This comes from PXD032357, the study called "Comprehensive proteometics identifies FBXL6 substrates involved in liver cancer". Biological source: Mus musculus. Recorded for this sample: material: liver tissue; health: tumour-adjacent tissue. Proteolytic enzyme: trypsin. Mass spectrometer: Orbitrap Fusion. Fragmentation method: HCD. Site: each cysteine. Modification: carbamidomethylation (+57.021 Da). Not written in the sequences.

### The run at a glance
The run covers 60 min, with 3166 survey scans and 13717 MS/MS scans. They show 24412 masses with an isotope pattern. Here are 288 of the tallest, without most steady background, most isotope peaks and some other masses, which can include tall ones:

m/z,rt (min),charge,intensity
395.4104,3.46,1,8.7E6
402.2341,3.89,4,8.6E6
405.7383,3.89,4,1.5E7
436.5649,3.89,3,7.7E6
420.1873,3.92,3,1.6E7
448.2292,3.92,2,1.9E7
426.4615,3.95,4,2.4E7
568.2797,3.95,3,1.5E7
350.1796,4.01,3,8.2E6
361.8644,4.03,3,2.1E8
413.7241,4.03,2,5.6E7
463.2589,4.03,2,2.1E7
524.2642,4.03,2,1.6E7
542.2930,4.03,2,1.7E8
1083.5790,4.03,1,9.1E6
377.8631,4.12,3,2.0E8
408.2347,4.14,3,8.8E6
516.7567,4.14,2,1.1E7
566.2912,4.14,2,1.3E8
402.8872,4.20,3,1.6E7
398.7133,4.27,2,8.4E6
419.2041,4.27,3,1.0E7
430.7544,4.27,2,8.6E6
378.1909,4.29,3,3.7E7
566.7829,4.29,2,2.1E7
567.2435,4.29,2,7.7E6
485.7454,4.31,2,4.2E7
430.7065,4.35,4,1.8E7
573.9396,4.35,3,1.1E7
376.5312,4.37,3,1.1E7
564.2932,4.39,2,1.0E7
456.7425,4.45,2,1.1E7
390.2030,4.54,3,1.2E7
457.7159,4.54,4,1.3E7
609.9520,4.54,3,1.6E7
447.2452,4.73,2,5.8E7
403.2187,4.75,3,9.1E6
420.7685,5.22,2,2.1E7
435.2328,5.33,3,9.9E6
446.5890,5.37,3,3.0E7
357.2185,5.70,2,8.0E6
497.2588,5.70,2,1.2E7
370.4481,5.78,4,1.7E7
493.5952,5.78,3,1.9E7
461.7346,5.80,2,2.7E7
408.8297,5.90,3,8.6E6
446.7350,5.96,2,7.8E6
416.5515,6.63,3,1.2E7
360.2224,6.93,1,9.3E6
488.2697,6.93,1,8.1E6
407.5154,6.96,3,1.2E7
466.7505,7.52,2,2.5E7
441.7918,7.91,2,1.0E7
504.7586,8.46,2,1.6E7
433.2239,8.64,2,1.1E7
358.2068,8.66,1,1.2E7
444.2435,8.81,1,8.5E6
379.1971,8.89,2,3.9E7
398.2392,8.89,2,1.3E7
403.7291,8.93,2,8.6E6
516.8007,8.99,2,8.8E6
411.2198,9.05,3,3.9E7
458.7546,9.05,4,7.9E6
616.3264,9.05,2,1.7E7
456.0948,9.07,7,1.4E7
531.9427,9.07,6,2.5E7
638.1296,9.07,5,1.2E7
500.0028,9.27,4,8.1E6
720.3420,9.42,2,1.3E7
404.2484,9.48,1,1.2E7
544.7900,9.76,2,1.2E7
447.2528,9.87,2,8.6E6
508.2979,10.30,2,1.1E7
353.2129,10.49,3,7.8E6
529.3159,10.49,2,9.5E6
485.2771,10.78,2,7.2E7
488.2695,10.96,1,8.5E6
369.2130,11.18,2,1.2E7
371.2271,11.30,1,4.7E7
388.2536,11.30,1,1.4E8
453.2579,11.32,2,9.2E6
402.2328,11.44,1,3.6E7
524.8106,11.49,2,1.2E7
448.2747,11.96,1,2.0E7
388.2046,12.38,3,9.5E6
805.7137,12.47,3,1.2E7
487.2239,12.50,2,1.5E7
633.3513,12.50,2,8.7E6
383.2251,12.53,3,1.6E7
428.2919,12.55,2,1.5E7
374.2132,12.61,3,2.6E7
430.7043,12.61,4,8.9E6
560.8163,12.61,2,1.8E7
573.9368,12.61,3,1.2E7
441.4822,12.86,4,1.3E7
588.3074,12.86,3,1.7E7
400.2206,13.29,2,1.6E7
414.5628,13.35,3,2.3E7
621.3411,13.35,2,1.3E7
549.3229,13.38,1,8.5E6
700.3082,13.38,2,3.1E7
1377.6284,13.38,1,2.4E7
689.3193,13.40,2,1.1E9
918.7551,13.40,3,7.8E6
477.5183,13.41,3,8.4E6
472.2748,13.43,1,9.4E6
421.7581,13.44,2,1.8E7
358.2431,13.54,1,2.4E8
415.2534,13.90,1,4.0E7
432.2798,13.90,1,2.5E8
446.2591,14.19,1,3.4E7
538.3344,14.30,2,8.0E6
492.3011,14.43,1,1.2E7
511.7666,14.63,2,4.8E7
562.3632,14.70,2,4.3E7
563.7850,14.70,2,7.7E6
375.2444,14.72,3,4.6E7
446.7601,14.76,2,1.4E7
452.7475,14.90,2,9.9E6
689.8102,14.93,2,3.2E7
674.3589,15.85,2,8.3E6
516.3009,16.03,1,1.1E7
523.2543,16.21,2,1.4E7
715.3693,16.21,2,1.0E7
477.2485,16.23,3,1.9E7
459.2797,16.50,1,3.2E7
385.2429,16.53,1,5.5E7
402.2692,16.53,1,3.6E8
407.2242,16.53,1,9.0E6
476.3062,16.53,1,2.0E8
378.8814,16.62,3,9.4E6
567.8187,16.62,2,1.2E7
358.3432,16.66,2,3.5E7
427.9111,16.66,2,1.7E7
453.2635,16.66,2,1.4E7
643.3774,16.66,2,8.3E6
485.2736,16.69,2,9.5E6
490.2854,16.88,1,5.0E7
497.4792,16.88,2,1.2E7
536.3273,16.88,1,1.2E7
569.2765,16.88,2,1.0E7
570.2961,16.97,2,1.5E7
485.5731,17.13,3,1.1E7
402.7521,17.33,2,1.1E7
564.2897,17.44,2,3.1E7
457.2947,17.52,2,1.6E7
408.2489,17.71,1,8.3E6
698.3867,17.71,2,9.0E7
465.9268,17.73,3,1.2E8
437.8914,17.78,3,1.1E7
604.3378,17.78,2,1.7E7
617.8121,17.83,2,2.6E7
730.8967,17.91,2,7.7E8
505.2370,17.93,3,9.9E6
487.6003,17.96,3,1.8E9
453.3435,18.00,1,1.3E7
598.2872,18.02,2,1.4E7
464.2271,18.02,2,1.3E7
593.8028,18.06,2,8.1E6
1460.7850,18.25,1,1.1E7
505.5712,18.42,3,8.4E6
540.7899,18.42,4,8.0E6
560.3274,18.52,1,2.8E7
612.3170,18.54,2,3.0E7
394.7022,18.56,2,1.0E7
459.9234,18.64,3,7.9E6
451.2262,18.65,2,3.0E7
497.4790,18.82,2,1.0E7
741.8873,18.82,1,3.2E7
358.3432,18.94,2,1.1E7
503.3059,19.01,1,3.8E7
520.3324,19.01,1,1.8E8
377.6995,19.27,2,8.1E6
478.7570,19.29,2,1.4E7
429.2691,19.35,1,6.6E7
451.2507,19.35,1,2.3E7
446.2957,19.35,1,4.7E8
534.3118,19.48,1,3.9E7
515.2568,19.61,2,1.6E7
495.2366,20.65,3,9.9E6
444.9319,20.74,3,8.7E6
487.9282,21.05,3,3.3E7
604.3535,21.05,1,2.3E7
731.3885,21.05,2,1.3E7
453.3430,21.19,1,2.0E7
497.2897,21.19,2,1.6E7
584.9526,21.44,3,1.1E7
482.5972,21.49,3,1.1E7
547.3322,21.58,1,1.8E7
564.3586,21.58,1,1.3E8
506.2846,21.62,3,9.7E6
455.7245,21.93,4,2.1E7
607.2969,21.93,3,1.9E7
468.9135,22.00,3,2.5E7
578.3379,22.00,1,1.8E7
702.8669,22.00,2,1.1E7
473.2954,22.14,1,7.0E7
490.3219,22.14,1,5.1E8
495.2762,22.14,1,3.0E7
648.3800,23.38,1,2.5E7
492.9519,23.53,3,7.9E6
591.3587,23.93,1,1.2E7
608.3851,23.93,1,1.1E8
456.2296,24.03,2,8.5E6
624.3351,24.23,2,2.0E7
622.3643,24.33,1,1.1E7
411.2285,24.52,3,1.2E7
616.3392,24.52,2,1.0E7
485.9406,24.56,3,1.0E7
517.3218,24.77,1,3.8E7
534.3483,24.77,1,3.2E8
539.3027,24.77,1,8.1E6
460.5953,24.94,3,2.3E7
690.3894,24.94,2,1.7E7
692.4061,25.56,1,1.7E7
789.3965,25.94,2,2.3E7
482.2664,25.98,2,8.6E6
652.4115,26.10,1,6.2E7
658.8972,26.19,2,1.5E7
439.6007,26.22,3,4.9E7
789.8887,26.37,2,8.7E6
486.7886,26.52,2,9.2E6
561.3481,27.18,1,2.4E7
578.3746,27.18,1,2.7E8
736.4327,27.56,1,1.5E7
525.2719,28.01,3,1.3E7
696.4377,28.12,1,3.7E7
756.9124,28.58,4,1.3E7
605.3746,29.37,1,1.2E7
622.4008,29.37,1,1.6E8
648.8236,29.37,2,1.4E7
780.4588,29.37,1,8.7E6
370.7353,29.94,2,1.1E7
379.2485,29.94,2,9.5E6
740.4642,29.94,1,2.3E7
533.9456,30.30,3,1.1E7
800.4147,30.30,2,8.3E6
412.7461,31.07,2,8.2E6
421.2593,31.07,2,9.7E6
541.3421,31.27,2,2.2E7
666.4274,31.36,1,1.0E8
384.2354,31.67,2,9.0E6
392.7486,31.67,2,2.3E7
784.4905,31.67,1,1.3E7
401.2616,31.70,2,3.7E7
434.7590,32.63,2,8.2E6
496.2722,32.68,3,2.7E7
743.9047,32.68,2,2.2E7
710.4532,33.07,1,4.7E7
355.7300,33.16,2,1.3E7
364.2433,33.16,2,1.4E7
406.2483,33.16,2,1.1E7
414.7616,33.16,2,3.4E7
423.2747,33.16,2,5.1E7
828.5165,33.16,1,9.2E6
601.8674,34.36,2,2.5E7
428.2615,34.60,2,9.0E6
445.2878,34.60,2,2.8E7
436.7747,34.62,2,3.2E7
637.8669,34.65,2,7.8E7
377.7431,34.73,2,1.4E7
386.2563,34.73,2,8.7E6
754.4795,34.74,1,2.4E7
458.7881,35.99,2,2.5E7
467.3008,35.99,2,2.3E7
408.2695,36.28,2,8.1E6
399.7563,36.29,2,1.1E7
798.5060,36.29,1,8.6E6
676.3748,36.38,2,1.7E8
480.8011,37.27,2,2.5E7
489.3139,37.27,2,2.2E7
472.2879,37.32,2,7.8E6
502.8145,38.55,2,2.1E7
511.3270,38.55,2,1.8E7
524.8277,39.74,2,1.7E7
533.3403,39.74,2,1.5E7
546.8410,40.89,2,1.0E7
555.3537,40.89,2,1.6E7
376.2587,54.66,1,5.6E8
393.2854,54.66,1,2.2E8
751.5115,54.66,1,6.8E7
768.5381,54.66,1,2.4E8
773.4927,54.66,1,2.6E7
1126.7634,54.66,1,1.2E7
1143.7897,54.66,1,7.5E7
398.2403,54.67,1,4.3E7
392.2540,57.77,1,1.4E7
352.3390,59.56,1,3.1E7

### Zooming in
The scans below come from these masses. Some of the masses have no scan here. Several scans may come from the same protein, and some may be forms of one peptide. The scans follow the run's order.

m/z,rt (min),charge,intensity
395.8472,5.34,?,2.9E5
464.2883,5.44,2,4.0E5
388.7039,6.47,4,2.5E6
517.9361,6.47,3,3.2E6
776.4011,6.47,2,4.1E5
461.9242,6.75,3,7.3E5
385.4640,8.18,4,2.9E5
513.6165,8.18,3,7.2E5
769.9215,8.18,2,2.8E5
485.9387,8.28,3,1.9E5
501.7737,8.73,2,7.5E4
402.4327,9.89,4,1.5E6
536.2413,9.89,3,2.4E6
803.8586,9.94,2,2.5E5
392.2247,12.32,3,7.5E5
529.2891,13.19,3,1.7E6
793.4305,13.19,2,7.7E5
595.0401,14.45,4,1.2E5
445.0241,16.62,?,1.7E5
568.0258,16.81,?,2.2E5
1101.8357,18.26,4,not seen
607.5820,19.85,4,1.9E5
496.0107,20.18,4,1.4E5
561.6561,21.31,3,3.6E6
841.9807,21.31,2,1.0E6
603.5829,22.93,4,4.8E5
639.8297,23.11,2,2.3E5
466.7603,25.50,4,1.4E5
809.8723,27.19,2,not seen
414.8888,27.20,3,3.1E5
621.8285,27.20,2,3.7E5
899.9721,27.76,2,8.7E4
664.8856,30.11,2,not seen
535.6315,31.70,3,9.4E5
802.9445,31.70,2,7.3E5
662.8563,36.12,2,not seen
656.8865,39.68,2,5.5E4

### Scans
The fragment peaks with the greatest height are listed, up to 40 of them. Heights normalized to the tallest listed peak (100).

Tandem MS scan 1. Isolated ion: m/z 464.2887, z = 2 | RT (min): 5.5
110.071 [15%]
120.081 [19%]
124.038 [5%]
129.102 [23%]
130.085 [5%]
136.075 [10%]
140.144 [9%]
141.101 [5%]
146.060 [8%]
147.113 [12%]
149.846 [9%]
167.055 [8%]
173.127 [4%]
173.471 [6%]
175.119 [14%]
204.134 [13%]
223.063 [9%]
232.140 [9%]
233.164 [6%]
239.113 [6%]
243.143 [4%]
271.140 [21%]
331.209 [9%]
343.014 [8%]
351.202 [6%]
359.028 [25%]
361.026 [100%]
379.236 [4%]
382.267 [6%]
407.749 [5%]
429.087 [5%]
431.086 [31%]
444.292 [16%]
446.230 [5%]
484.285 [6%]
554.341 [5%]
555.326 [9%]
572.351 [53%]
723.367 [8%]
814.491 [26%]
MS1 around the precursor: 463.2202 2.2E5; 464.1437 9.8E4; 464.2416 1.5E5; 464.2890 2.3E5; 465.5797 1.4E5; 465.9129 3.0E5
Peak labels:
175.12	y1
232.14	y2
331.21	y3
444.29	y4
572.35	y5
814.49	y6
407.75	y6 2+
484.29	b3
555.33	y5-NH3
Leading candidate: IK[GG]QIVGR (99%)

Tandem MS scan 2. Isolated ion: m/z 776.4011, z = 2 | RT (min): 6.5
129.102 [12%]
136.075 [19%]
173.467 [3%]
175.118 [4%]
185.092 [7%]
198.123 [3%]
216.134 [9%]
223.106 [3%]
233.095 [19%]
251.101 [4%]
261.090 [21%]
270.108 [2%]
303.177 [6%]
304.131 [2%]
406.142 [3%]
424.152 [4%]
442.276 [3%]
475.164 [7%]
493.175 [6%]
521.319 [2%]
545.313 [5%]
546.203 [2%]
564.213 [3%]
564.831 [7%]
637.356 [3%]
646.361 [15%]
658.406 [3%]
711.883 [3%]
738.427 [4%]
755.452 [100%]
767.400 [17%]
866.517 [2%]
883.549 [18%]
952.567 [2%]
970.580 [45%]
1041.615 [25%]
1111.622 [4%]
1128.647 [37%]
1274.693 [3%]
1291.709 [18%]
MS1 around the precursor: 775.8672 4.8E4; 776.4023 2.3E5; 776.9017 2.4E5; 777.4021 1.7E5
Peak labels:
175.12	y1
303.18	y3
545.31	y4
658.41	y5
755.45	y6
883.55	y7
442.28	y7 2+
970.58	y8
1041.62	y9
521.32	y9 2+
1128.65	y10
564.83	y10 2+
1291.71	y11
646.36	y11 2+
711.88	y12 2+
261.09	b2
424.15	b3
738.43	y6-NH3
866.52	y7-NH3
952.57	y8-H2O
1111.62	y10-NH3
1274.69	y11-NH3
637.36	y11-H2O 2+
406.14	b3-H2O
493.18	b4-H2O
564.21	b5-H2O
233.10	a2
767.40	p-H2O 2+
198.12	internal SK-H2O
216.13	internal SK
223.11	internal YS-CO
251.10	internal YS
136.08	imm Y
Leading candidate: EMYSASKPLK[GG]GAR (99%)

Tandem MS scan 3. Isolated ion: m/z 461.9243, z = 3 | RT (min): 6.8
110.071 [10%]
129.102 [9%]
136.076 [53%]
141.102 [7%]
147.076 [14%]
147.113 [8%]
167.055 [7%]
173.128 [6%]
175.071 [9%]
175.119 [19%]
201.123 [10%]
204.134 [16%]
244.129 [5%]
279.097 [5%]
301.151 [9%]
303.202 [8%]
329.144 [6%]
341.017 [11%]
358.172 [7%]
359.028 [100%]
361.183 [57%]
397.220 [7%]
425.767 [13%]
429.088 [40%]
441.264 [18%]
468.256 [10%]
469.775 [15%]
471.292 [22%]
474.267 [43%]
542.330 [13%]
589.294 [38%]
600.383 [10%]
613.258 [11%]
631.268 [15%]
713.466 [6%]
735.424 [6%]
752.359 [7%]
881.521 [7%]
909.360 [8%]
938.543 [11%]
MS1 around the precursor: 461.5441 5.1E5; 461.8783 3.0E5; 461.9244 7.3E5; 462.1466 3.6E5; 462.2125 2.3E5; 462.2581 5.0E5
Peak labels:
147.11	y1
204.13	y2
303.20	y3
471.29	y5
542.33	y6
881.52	y8
441.26	y8 2+
938.54	y9
469.78	y9 2+
175.07	b2
129.10	y1-H2O
329.14	b4-H2O
147.08	a2
397.22	internal GPK[GG]
468.26	internal GPK[GG]A
Leading candidate: SSATVGPK[GG]APAVGK (99%)

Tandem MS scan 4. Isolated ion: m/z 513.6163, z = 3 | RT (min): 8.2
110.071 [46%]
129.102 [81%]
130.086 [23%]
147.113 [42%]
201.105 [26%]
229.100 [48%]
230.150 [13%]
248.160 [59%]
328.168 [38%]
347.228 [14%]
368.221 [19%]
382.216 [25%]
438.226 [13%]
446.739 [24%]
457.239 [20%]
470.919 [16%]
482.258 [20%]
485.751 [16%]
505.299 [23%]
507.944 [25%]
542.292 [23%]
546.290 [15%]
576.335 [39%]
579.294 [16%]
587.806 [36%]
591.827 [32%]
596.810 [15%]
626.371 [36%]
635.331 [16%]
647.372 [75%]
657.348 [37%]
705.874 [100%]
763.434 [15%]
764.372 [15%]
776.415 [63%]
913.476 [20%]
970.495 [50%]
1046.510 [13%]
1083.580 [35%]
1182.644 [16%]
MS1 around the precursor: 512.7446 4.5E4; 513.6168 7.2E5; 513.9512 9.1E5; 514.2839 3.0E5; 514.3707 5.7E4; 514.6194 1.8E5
Peak labels:
147.11	y1
248.16	y2
347.23	y3
505.30	y5
576.34	y6
647.37	y7
776.42	y8
913.48	y9
457.24	y9 2+
970.50	y10
485.75	y10 2+
1083.58	y11
542.29	y11 2+
1182.64	y12
591.83	y12 2+
657.35	y13 2+
705.87	y14 2+
470.92	y14 3+
626.37	b6
763.43	b7
382.22	b7 2+
446.74	b8 2+
482.26	b9 2+
546.29	b11 2+
596.81	b12 2+
129.10	y1-H2O
130.09	y1-NH3
230.15	y2-H2O
438.23	b8-NH3 2+
587.81	b12-H2O 2+
507.94	p-NH3 3+
201.11	internal PM-CO
229.10	internal PM
328.17	internal PMV
635.33	internal PMVLGH
110.07	imm H
Leading candidate: KPMVLGHEAAGTVTK (99%)

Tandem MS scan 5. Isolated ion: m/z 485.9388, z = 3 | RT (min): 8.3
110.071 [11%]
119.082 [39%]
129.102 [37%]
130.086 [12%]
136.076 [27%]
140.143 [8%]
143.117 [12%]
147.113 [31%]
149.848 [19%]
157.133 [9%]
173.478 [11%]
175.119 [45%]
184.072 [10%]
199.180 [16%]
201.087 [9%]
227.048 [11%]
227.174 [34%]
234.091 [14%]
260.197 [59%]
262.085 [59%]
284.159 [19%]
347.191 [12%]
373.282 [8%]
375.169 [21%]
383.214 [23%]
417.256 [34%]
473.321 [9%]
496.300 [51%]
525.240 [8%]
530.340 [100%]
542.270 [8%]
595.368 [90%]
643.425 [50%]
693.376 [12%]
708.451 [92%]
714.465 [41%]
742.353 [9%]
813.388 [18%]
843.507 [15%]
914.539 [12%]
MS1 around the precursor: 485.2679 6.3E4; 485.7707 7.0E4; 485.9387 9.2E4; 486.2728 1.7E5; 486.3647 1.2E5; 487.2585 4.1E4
Peak labels:
175.12	y1
417.26	y2
530.34	y3
643.43	y4
714.47	y5
843.51	y6
914.54	y7
542.27	b4
742.35	b6
813.39	b7
525.24	b4-NH3
Leading candidate: NNK[GG]AAEAILK[GG]R (55%)

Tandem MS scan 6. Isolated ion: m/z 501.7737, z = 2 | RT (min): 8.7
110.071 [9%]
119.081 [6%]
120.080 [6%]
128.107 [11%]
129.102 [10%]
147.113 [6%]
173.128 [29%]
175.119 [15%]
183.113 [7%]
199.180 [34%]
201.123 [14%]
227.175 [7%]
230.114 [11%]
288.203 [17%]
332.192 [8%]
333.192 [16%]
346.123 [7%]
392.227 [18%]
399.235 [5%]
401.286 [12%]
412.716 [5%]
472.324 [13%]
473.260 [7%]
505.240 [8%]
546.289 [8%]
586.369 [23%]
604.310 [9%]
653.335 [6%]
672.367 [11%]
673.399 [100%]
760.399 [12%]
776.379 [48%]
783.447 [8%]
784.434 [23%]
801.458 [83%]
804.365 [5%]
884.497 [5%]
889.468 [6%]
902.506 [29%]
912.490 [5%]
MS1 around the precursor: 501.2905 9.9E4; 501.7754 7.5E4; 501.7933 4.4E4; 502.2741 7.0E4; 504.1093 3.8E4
Peak labels:
147.11	y1
333.19	y2
505.24	y4
604.31	y5
760.40	y7
399.24	b3
129.10	y1-H2O
Leading candidate: K[GG]GVVGDWK (90%)
Likely also present: VTQSNAILR, charge 2, m/z 501.29; its peaks: y1 175.12, b2 201.12, y2 288.20, y3 401.29, y4 472.32, y5 586.37, y6 673.40, y7 801.46, y8 902.51

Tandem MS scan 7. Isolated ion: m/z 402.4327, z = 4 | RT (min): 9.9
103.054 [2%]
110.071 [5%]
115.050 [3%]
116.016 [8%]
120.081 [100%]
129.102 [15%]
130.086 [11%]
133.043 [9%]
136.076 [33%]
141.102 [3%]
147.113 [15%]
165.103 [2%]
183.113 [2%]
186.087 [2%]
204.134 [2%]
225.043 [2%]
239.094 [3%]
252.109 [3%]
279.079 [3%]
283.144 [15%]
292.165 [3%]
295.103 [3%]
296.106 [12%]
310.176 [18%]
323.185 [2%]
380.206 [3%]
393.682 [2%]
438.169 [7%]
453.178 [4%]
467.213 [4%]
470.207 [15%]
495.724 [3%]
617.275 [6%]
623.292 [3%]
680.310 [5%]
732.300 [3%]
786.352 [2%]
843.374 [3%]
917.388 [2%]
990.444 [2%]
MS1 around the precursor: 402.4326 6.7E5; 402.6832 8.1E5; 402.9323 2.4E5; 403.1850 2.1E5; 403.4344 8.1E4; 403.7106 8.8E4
Peak labels:
147.11	y1
310.18	y2
470.21	y3
617.28	y4
732.30	y5
917.39	y7
990.44	b7
495.72	b7 2+
129.10	y1-H2O
130.09	y1-NH3
292.17	y2-H2O
453.18	y3-NH3
283.14	a2
186.09	internal NA
252.11	internal HN
380.21	internal K[GG]H
438.17	internal HNAD
110.07	imm H
120.08	imm F
133.04	imm C(cam)
136.08	imm Y
Leading candidate: FYK[GG]HNADFCYK (99%)

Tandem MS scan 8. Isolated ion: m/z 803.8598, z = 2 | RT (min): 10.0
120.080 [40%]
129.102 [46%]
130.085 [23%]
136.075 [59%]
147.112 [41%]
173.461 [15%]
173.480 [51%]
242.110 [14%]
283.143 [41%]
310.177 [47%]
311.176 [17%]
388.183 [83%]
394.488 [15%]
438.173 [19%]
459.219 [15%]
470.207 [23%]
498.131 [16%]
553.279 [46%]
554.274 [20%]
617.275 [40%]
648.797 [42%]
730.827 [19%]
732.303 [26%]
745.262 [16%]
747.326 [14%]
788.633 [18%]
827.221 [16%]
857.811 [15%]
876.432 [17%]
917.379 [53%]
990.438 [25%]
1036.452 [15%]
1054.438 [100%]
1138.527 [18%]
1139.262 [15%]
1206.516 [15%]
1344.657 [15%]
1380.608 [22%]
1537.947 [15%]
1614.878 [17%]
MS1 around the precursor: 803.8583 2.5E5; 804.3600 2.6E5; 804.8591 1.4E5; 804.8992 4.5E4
The same neutral mass as scan 7, at another charge and at about the same time. Shared peaks include scan 7's b7, y1, y2, y3, y4, y5 and y7.
Peak labels:
147.11	y1
310.18	y2
470.21	y3
617.28	y4
732.30	y5
917.38	y7
1054.44	y8
648.80	y9 2+
553.28	b3
990.44	b7
129.10	y1-H2O
130.09	y1-NH3
283.14	a2
438.17	internal HNAD
120.08	imm F
136.08	imm Y
Leading candidate: FYK[GG]HNADFCYK (99%)

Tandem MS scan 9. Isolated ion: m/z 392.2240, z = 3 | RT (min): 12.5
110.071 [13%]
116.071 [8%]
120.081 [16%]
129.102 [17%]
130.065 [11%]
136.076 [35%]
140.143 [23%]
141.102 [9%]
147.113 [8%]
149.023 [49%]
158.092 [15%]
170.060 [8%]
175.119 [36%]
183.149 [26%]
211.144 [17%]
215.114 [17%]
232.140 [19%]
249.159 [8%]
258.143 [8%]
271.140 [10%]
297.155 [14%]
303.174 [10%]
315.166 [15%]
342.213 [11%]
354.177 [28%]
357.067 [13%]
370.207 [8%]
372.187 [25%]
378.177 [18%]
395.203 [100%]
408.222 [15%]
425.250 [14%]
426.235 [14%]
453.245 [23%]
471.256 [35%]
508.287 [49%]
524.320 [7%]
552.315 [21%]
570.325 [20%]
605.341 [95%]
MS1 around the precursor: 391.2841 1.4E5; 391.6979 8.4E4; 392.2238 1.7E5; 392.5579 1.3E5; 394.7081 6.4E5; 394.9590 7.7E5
Peak labels:
175.12	y1
232.14	y2
395.20	y3
508.29	y4
605.34	y5
303.17	y5 2+
372.19	b2
471.26	b3
570.33	b4
158.09	y1-NH3
215.11	y2-NH3
378.18	y3-NH3
354.18	b2-H2O
453.25	b3-H2O
552.32	b4-H2O
183.15	internal PL-CO
211.14	internal PL
342.21	internal K[GG]V
136.08	imm Y
Leading candidate: EK[GG]VVPLYGR (99%)

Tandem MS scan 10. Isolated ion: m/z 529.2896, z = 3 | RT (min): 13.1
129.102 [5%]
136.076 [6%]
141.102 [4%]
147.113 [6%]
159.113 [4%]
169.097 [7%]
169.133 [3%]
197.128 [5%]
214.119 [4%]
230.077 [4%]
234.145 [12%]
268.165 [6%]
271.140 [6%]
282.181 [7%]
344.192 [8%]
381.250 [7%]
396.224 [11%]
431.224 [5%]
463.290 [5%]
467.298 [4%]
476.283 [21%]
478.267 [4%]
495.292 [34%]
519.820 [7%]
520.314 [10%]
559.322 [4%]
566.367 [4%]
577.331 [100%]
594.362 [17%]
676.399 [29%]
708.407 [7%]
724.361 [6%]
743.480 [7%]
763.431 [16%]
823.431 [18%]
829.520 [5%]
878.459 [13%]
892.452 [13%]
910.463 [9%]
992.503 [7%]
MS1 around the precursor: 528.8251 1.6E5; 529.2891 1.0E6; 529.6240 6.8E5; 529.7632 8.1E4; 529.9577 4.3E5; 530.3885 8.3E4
Peak labels:
147.11	y1
234.15	y2
476.28	y3
577.33	y4
676.40	y5
763.43	y6
878.46	y7
992.50	y8
197.13	b2
268.17	b3
381.25	b4
495.29	b5
594.36	b6
708.41	b7
823.43	b8
910.46	b9
129.10	y1-H2O
559.32	y4-H2O
431.22	y7-NH3 2+
478.27	b5-NH3
892.45	b9-H2O
169.13	a2
467.30	a5
566.37	a6
141.10	internal PA-CO
169.10	internal PA
214.12	internal NV
230.08	internal ND
282.18	internal PAI
344.19	internal TK[GG]
396.22	internal PAIN
Leading candidate: VPAINVNDSVTK[GG]SK (98%)

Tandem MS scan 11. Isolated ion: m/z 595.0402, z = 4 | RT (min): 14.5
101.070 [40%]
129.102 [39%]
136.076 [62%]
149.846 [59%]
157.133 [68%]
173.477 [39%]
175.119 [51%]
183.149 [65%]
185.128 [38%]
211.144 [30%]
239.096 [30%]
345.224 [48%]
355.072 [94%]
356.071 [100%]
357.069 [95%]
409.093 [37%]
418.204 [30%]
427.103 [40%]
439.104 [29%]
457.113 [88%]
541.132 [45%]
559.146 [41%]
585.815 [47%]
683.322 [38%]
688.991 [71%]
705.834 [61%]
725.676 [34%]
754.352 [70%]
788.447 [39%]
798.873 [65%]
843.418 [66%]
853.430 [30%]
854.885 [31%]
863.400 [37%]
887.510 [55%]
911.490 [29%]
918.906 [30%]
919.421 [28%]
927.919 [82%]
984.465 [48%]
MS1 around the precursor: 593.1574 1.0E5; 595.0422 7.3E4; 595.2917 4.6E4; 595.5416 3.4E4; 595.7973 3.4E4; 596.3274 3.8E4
Peak labels:
175.12	y1
418.20	y4
683.32	y6
754.35	y7
853.43	y8
705.83	y12 2+
798.87	y14 2+
863.40	y15 2+
927.92	y16 2+
984.47	y17 2+
688.99	y18 3+
185.13	b2
854.89	y15-NH3 2+
918.91	y16-H2O 2+
157.13	a2
101.07	imm Q
Leading candidate: ALQPLEEGEGEEK[GG]VAHQAGDR (99%)

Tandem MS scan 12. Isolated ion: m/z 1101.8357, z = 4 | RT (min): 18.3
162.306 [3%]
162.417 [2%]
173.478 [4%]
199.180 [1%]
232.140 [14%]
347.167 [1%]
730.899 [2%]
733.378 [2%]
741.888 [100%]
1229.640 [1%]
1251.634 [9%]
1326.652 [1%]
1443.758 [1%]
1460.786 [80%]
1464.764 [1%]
Peak labels: none
Leading candidate: no reliable match

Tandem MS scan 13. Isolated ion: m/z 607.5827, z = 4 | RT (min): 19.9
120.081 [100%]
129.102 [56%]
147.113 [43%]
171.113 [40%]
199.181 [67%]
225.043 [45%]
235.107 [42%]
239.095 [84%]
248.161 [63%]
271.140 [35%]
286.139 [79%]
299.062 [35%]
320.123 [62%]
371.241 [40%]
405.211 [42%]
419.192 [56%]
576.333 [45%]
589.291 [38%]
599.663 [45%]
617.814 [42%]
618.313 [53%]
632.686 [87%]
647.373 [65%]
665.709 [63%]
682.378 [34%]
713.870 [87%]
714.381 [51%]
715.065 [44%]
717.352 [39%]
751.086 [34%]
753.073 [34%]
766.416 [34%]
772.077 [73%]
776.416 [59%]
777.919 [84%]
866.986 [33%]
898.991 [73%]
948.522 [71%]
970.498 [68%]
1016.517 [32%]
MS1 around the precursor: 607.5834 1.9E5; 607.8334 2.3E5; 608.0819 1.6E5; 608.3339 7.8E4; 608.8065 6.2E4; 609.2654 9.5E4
Compared with scan 4, the neutral mass is about 888.47 Da heavier. Shared peaks include that scan's y1, y2, y6, y7, y8 and y10.
Peak labels:
147.11	y1
248.16	y2
576.33	y6
647.37	y7
776.42	y8
970.50	y10
713.87	y14 2+
777.92	y15 2+
898.99	y16 2+
599.66	y16 3+
948.52	y17 2+
632.69	y17 3+
665.71	y18 3+
753.07	y20 3+
772.08	y21 3+
171.11	b2
286.14	b3
129.10	y1-H2O
866.99	y16-CH4SO 2+
320.12	internal GDF
371.24	internal K[GG]K
419.19	internal GDFV
120.08	imm F
Leading candidate: IGDFVVK[GG]KPM[Oxidation]VLGHEAAGTVTK (85%); alternatively IGDFVVKK[GG]PM[Oxidation]VLGHEAAGTVTK (10%)

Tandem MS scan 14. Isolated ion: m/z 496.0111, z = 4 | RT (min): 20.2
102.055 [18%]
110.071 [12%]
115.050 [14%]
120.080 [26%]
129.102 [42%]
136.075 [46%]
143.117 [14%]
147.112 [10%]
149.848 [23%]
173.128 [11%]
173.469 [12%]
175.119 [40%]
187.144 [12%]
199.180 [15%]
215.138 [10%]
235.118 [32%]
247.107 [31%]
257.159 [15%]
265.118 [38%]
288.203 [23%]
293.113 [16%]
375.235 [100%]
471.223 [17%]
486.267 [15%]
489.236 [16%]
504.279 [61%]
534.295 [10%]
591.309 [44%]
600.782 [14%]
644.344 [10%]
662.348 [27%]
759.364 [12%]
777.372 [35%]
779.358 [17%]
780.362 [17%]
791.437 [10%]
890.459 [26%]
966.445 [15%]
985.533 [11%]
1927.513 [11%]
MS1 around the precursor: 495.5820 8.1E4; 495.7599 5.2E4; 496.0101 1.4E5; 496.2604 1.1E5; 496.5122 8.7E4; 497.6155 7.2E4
Peak labels:
175.12	y1
288.20	y2
375.24	y3
504.28	y4
591.31	y5
662.35	y6
777.37	y7
890.46	y8
293.11	b2
486.27	y4-H2O
644.34	y6-H2O
759.36	y7-H2O
489.24	b4-H2O
102.06	a1
265.12	a2
187.14	internal LT-CO
215.14	internal LT
136.08	imm Y
Leading candidate: EYLTKVDK[GG]LDASESLR (50%); alternatively EYLTK[GG]VDKLDASESLR (45%)

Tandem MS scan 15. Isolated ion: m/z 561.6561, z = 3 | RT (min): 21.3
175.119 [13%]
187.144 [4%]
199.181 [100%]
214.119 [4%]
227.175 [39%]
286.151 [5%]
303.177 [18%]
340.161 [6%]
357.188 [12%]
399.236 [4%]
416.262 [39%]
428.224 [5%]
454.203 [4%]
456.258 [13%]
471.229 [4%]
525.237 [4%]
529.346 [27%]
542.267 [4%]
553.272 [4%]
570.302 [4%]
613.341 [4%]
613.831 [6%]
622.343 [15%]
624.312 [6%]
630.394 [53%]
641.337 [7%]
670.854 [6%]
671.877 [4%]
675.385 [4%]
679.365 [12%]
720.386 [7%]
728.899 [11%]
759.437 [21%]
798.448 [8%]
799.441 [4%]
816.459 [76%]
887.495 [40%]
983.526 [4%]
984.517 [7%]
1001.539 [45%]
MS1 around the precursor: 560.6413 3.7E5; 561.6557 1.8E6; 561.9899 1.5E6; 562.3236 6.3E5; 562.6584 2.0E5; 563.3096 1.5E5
Peak labels:
175.12	y1
303.18	y2
416.26	y3
529.35	y4
630.39	y5
759.44	y6
816.46	y7
887.50	y8
1001.54	y9
622.34	y10 2+
679.37	y11 2+
728.90	y12 2+
227.18	b2
286.15	y2-NH3
399.24	y3-NH3
798.45	y7-H2O
983.53	y9-H2O
984.52	y9-NH3
613.34	y10-H2O 2+
613.83	y10-NH3 2+
670.85	y11-NH3 2+
720.39	y12-NH3 2+
199.18	a2
214.12	internal VN
357.19	internal NK[GG]
428.22	internal K[GG]NA
456.26	internal VNK[GG]
471.23	internal NK[GG]N
542.27	internal NK[GG]NA
570.30	internal VNK[GG]N
Leading candidate: LIVNK[GG]NAGETLLQR (99%)

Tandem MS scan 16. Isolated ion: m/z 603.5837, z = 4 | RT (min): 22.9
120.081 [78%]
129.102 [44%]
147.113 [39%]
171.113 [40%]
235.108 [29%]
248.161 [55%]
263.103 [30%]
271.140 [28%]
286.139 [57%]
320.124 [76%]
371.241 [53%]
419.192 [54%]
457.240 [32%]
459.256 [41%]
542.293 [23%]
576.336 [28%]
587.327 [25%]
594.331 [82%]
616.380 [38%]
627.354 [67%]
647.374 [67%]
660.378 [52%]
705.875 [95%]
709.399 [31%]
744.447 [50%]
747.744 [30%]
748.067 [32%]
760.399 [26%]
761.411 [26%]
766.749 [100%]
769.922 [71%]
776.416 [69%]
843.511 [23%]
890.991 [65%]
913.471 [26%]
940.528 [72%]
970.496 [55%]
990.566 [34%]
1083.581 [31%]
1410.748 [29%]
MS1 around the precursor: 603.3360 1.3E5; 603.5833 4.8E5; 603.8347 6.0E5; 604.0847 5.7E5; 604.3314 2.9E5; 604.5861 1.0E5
Compared with scan 13, the neutral mass is about 16.00 Da lighter. The peaks in common include scan 13's b2, b3, y1, y2, y6, y7, y8 and y10. Moved by the same mass, divided by the ion's charge: scan 13's y14 2+ to 705.88, y15 2+ to 769.92, y16 2+ to 890.99, y16 3+ to 594.33, y17 2+ to 940.53.
Peak labels:
147.11	y1
248.16	y2
576.34	y6
647.37	y7
776.42	y8
913.47	y9
457.24	y9 2+
970.50	y10
1083.58	y11
542.29	y11 2+
1410.75	y14
705.88	y14 2+
769.92	y15 2+
890.99	y16 2+
594.33	y16 3+
940.53	y17 2+
627.35	y17 3+
660.38	y18 3+
709.40	y19 3+
747.74	y20 3+
766.75	y21 3+
171.11	b2
286.14	b3
129.10	y1-H2O
761.41	y15-NH3 2+
235.11	internal DF-CO
263.10	internal DF
320.12	internal GDF
371.24	internal K[GG]K
419.19	internal GDFV
120.08	imm F
Leading candidate: IGDFVVK[GG]KPMVLGHEAAGTVTK (90%); alternatively IGDFVVKK[GG]PMVLGHEAAGTVTK (5%)

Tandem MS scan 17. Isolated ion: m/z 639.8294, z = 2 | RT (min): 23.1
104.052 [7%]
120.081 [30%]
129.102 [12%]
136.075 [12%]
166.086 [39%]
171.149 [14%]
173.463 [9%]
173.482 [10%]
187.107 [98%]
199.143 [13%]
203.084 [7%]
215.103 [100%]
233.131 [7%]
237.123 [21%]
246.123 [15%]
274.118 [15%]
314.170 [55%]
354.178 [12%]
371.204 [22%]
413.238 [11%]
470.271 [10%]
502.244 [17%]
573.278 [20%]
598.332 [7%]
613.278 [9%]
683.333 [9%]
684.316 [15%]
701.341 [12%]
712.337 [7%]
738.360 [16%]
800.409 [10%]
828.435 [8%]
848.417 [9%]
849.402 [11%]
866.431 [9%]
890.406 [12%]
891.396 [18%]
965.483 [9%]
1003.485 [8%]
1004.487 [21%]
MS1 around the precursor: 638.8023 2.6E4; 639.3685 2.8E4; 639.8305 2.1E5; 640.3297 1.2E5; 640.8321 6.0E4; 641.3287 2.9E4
Peak labels:
166.09	y1
237.12	y2
738.36	y5
965.48	y7
215.10	b2
314.17	b3
413.24	b4
187.11	a2
171.15	internal VV-CO
199.14	internal VV
203.08	internal MA
371.20	internal QK[GG]
470.27	internal VQK[GG]
502.24	internal K[GG]QM
573.28	internal K[GG]QMA
598.33	internal VQK[GG]Q
104.05	imm M
120.08	imm F
Leading candidate: DVVVQK[GG]QMAF (99%)

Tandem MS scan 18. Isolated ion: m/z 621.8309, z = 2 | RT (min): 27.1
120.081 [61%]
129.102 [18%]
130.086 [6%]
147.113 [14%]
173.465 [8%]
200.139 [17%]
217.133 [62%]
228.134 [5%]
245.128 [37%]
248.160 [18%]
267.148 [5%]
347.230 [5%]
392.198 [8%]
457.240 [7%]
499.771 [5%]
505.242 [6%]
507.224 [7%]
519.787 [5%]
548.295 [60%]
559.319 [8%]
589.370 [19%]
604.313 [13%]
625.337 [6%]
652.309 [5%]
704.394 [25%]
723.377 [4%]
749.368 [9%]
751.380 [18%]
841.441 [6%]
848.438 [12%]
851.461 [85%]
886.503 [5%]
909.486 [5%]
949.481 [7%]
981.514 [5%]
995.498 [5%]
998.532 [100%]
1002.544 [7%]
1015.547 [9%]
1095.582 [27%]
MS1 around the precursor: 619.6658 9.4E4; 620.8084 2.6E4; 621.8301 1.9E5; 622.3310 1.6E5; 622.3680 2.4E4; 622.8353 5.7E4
Peak labels:
147.11	y1
248.16	y2
347.23	y3
589.37	y4
704.39	y5
851.46	y6
998.53	y7
499.77	y7 2+
1095.58	y8
548.30	y8 2+
245.13	b2
392.20	b3
995.50	b7
129.10	y1-H2O
130.09	y1-NH3
217.13	a2
457.24	internal DK[GG]V
505.24	internal FDK[GG]
507.22	internal PFFD
604.31	internal FDK[GG]V
652.31	internal FFDK[GG]
120.08	imm F
Leading candidate: FPFFDK[GG]VTK (99%)

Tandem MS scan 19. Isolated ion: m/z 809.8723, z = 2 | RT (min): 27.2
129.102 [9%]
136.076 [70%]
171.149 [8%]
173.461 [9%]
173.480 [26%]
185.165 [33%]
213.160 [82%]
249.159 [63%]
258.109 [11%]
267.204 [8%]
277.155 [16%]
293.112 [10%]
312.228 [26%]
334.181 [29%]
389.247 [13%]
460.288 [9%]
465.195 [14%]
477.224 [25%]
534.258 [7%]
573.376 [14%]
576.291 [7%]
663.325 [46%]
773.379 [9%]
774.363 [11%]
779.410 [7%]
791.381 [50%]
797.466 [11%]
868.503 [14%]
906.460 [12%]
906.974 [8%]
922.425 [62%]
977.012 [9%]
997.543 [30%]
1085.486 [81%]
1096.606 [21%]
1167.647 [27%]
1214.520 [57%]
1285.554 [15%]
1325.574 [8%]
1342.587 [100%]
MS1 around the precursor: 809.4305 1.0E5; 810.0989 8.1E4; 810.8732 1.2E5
Peak labels:
477.22	y4
576.29	y5
663.33	y6
791.38	y7
922.43	y8
1085.49	y9
1214.52	y10
1285.55	y11
1342.59	y12
277.16	b2
334.18	b3
534.26	b5
773.38	y7-H2O
774.36	y7-NH3
1325.57	y12-NH3
249.16	a2
258.11	internal GAE
293.11	internal EY
136.08	imm Y
Leading candidate: YLGAEYMQSVGNMR (99%)

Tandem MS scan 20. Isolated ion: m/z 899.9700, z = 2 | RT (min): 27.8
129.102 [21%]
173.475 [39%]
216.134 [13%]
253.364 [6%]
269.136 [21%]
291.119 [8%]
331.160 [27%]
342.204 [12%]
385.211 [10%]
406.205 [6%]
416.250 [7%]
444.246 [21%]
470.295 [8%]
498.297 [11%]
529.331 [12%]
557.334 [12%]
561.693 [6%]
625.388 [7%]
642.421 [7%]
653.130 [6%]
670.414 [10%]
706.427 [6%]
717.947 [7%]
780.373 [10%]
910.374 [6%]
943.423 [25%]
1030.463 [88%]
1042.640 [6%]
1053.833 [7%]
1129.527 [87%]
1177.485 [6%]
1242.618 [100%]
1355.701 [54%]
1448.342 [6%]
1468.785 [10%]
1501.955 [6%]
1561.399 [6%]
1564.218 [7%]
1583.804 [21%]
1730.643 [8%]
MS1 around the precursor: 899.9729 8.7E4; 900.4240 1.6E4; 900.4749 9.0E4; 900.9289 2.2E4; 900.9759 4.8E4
Peak labels:
406.21	y4
780.37	y7
943.42	y8
1030.46	y9
1129.53	y10
1242.62	y11
1355.70	y12
1468.79	y13
1583.80	y14
216.13	b2
331.16	b3
444.25	b4
557.33	b5
670.41	b6
416.25	a4
529.33	a5
642.42	a6
342.20	internal DII
470.30	internal KDII
Leading candidate: SKDIILVSYCTLGSSR (99%)

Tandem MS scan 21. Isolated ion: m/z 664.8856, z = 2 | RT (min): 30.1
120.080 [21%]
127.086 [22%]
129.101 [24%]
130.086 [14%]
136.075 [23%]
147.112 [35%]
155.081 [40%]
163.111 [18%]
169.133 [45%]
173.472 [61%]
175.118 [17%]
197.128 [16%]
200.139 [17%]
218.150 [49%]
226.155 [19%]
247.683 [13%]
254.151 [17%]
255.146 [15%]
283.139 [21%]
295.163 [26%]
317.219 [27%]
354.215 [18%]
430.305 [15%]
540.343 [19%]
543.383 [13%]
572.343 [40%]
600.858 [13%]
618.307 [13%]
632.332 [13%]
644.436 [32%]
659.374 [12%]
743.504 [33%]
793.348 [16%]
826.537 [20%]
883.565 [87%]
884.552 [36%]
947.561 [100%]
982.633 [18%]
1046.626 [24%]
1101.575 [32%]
Peak labels:
147.11	y1
218.15	y2
317.22	y3
430.31	y4
543.38	y5
644.44	y6
743.50	y7
947.56	y9
1046.63	y10
572.34	y11 2+
600.86	y12 2+
283.14	b4
129.10	y1-H2O
130.09	y1-NH3
200.14	y2-H2O
826.54	y8-CH4SO
883.57	y9-CH4SO
982.63	y10-CH4SO
540.34	y11-CH4SO 2+
255.15	a4
254.15	internal GPV
Leading candidate: GAGPVGM[Oxidation]VTLLVAK (99%)

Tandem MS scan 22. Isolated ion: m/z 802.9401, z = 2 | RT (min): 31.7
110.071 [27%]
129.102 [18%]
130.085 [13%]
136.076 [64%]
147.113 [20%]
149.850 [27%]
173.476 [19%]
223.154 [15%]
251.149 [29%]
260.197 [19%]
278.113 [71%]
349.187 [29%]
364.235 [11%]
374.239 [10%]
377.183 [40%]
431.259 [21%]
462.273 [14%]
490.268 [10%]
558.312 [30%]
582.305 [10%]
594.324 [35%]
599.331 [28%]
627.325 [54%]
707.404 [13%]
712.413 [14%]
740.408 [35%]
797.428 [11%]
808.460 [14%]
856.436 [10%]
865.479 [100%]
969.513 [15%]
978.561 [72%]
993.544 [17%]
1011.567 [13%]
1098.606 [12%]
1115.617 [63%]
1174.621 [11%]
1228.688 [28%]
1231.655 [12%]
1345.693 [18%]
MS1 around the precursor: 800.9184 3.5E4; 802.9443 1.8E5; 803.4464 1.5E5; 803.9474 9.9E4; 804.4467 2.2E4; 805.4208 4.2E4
Peak labels:
147.11	y1
260.20	y2
374.24	y3
431.26	y4
594.32	y5
707.40	y6
808.46	y7
865.48	y8
978.56	y9
1115.62	y10
558.31	y10 2+
1228.69	y11
278.11	b3
377.18	b4
490.27	b5
627.33	b6
740.41	b7
797.43	b8
1011.57	b10
1174.62	b11
1231.66	b12
1345.69	b13
129.10	y1-H2O
130.09	y1-NH3
1098.61	y10-NH3
993.54	b10-H2O
349.19	a4
462.27	a5
599.33	a6
712.41	a7
223.15	internal LH-CO
251.15	internal LH
364.24	internal LHI
110.07	imm H
136.08	imm Y
Leading candidate: GGYVLHIGTIYGNLK (99%)

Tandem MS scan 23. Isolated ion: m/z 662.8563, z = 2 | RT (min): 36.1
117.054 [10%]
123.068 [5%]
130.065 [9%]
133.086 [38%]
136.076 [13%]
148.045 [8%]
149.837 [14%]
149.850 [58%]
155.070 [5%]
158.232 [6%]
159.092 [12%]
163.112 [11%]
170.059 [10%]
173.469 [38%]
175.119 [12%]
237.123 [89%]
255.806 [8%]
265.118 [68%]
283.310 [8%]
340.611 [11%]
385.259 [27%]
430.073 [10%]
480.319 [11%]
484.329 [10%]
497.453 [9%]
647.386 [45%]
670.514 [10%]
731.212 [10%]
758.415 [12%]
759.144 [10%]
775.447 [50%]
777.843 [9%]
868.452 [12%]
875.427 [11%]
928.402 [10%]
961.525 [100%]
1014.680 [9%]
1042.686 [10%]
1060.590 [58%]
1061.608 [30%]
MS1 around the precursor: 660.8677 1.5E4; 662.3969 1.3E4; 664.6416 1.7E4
Peak labels:
175.12	y1
385.26	y3
484.33	y4
647.39	y5
775.45	y6
961.53	y7
1060.59	y8
265.12	b2
758.42	y6-NH3
237.12	a2
136.08	imm Y
159.09	imm W
Leading candidate: TYVWQYVPIR (99%)

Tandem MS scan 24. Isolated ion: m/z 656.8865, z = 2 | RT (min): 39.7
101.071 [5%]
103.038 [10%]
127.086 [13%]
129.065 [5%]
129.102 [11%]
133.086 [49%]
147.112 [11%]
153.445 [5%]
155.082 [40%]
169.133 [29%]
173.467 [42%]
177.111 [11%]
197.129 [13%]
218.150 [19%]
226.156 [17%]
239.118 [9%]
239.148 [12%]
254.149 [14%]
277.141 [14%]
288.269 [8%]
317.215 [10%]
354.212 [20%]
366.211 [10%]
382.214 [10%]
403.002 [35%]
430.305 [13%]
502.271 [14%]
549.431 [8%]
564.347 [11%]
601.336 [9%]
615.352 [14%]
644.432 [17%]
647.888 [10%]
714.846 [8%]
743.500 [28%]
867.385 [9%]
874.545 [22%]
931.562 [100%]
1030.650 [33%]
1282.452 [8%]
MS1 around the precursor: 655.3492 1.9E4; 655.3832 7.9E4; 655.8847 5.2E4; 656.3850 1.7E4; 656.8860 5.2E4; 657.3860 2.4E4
Against scan 21, the neutral mass is about 16.00 Da lighter. Shared peaks include scan 21's y1, y2, y3, y4, y6 and y7. Shifted by that mass, divided by the ion's charge: that scan's y9 to 931.56, y11 2+ to 564.35.
Peak labels:
147.11	y1
218.15	y2
317.22	y3
430.31	y4
644.43	y6
743.50	y7
874.55	y8
931.56	y9
564.35	y11 2+
129.07	b2
382.21	b5
129.10	y1-H2O
101.07	a2
354.21	a5
647.89	p-H2O 2+
127.09	internal GP-CO
155.08	internal GP
169.13	internal PV-CO
197.13	internal PV
254.15	internal GPV
Leading candidate: GAGPVGMVTLLVAK (99%)

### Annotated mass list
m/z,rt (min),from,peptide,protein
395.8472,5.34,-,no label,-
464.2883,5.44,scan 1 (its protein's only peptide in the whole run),IK[GG]QIVGR,Uba7 (rests on one peptide)
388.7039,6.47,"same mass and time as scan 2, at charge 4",EMYSASKPLK[GG]GAR,Ahcy
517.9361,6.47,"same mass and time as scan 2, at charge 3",EMYSASKPLK[GG]GAR,Ahcy
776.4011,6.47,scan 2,EMYSASKPLK[GG]GAR,Ahcy
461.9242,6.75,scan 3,SSATVGPK[GG]APAVGK,H2ax
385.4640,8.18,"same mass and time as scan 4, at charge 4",KPMVLGHEAAGTVTK,Sord
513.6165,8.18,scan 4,KPMVLGHEAAGTVTK,Sord
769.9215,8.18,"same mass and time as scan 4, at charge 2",KPMVLGHEAAGTVTK,Sord
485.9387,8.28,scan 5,NNK[GG]AAEAILK[GG]R (uncertain),"Ankfy1, if the peptide is right"
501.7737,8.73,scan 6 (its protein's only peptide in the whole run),K[GG]GVVGDWK,Sult3a1 (rests on one peptide)
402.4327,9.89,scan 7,FYK[GG]HNADFCYK,Sord
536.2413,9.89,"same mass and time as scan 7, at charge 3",FYK[GG]HNADFCYK,Sord
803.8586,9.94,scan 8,FYK[GG]HNADFCYK,Sord
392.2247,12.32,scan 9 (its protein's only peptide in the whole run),EK[GG]VVPLYGR,Rnf5 (rests on one peptide)
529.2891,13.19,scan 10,VPAINVNDSVTK[GG]SK,Ahcy
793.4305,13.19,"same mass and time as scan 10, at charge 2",VPAINVNDSVTK[GG]SK,Ahcy
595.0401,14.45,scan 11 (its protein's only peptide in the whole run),ALQPLEEGEGEEK[GG]VAHQAGDR,Mvp (rests on one peptide)
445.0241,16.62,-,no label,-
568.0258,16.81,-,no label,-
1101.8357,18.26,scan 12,no label,-
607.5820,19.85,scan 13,IGDFVVK[GG]KPM[Oxidation]VLGHEAAGTVTK (site uncertain),Sord
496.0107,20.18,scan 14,EYLTKVDK[GG]LDASESLR (site uncertain),Cltc
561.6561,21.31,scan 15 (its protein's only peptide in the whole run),LIVNK[GG]NAGETLLQR,Bcorl1 (or a close relative) (rests on one peptide)
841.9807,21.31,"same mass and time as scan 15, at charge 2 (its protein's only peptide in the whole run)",LIVNK[GG]NAGETLLQR,Bcorl1 (or a close relative) (rests on one peptide)
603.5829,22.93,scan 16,IGDFVVK[GG]KPMVLGHEAAGTVTK (site uncertain),Sord
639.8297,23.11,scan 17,DVVVQK[GG]QMAF,Psmd2
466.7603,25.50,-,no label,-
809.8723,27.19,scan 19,YLGAEYMQSVGNMR,Tf
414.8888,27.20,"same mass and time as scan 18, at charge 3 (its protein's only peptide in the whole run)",FPFFDK[GG]VTK,Cyp2c67 (rests on one peptide)
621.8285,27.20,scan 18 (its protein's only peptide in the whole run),FPFFDK[GG]VTK,Cyp2c67 (rests on one peptide)
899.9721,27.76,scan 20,SKDIILVSYCTLGSSR,Akr1c14
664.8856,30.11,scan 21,GAGPVGM[Oxidation]VTLLVAK,Sord
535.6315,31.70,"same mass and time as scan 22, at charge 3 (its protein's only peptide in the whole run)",GGYVLHIGTIYGNLK,Aars1 (rests on one peptide)
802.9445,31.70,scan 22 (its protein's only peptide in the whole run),GGYVLHIGTIYGNLK,Aars1 (rests on one peptide)
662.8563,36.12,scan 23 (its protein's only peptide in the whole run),TYVWQYVPIR,Dhrs7l (rests on one peptide)
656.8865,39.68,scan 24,GAGPVGMVTLLVAK,Sord

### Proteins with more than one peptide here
- Scans 2 and 10: 2 peptides of Adenosylhomocysteinase (Ahcy, P50247). These scans cover residues 37-49 and 175-188 of its 432 residues.
- Scans 4, 7, 8, 13, 16, 21 and 24: 4 peptides of Sorbitol dehydrogenase (Sord, Q64442). These scans cover residues 57-78, 132-142 and 180-193 of its 357 residues.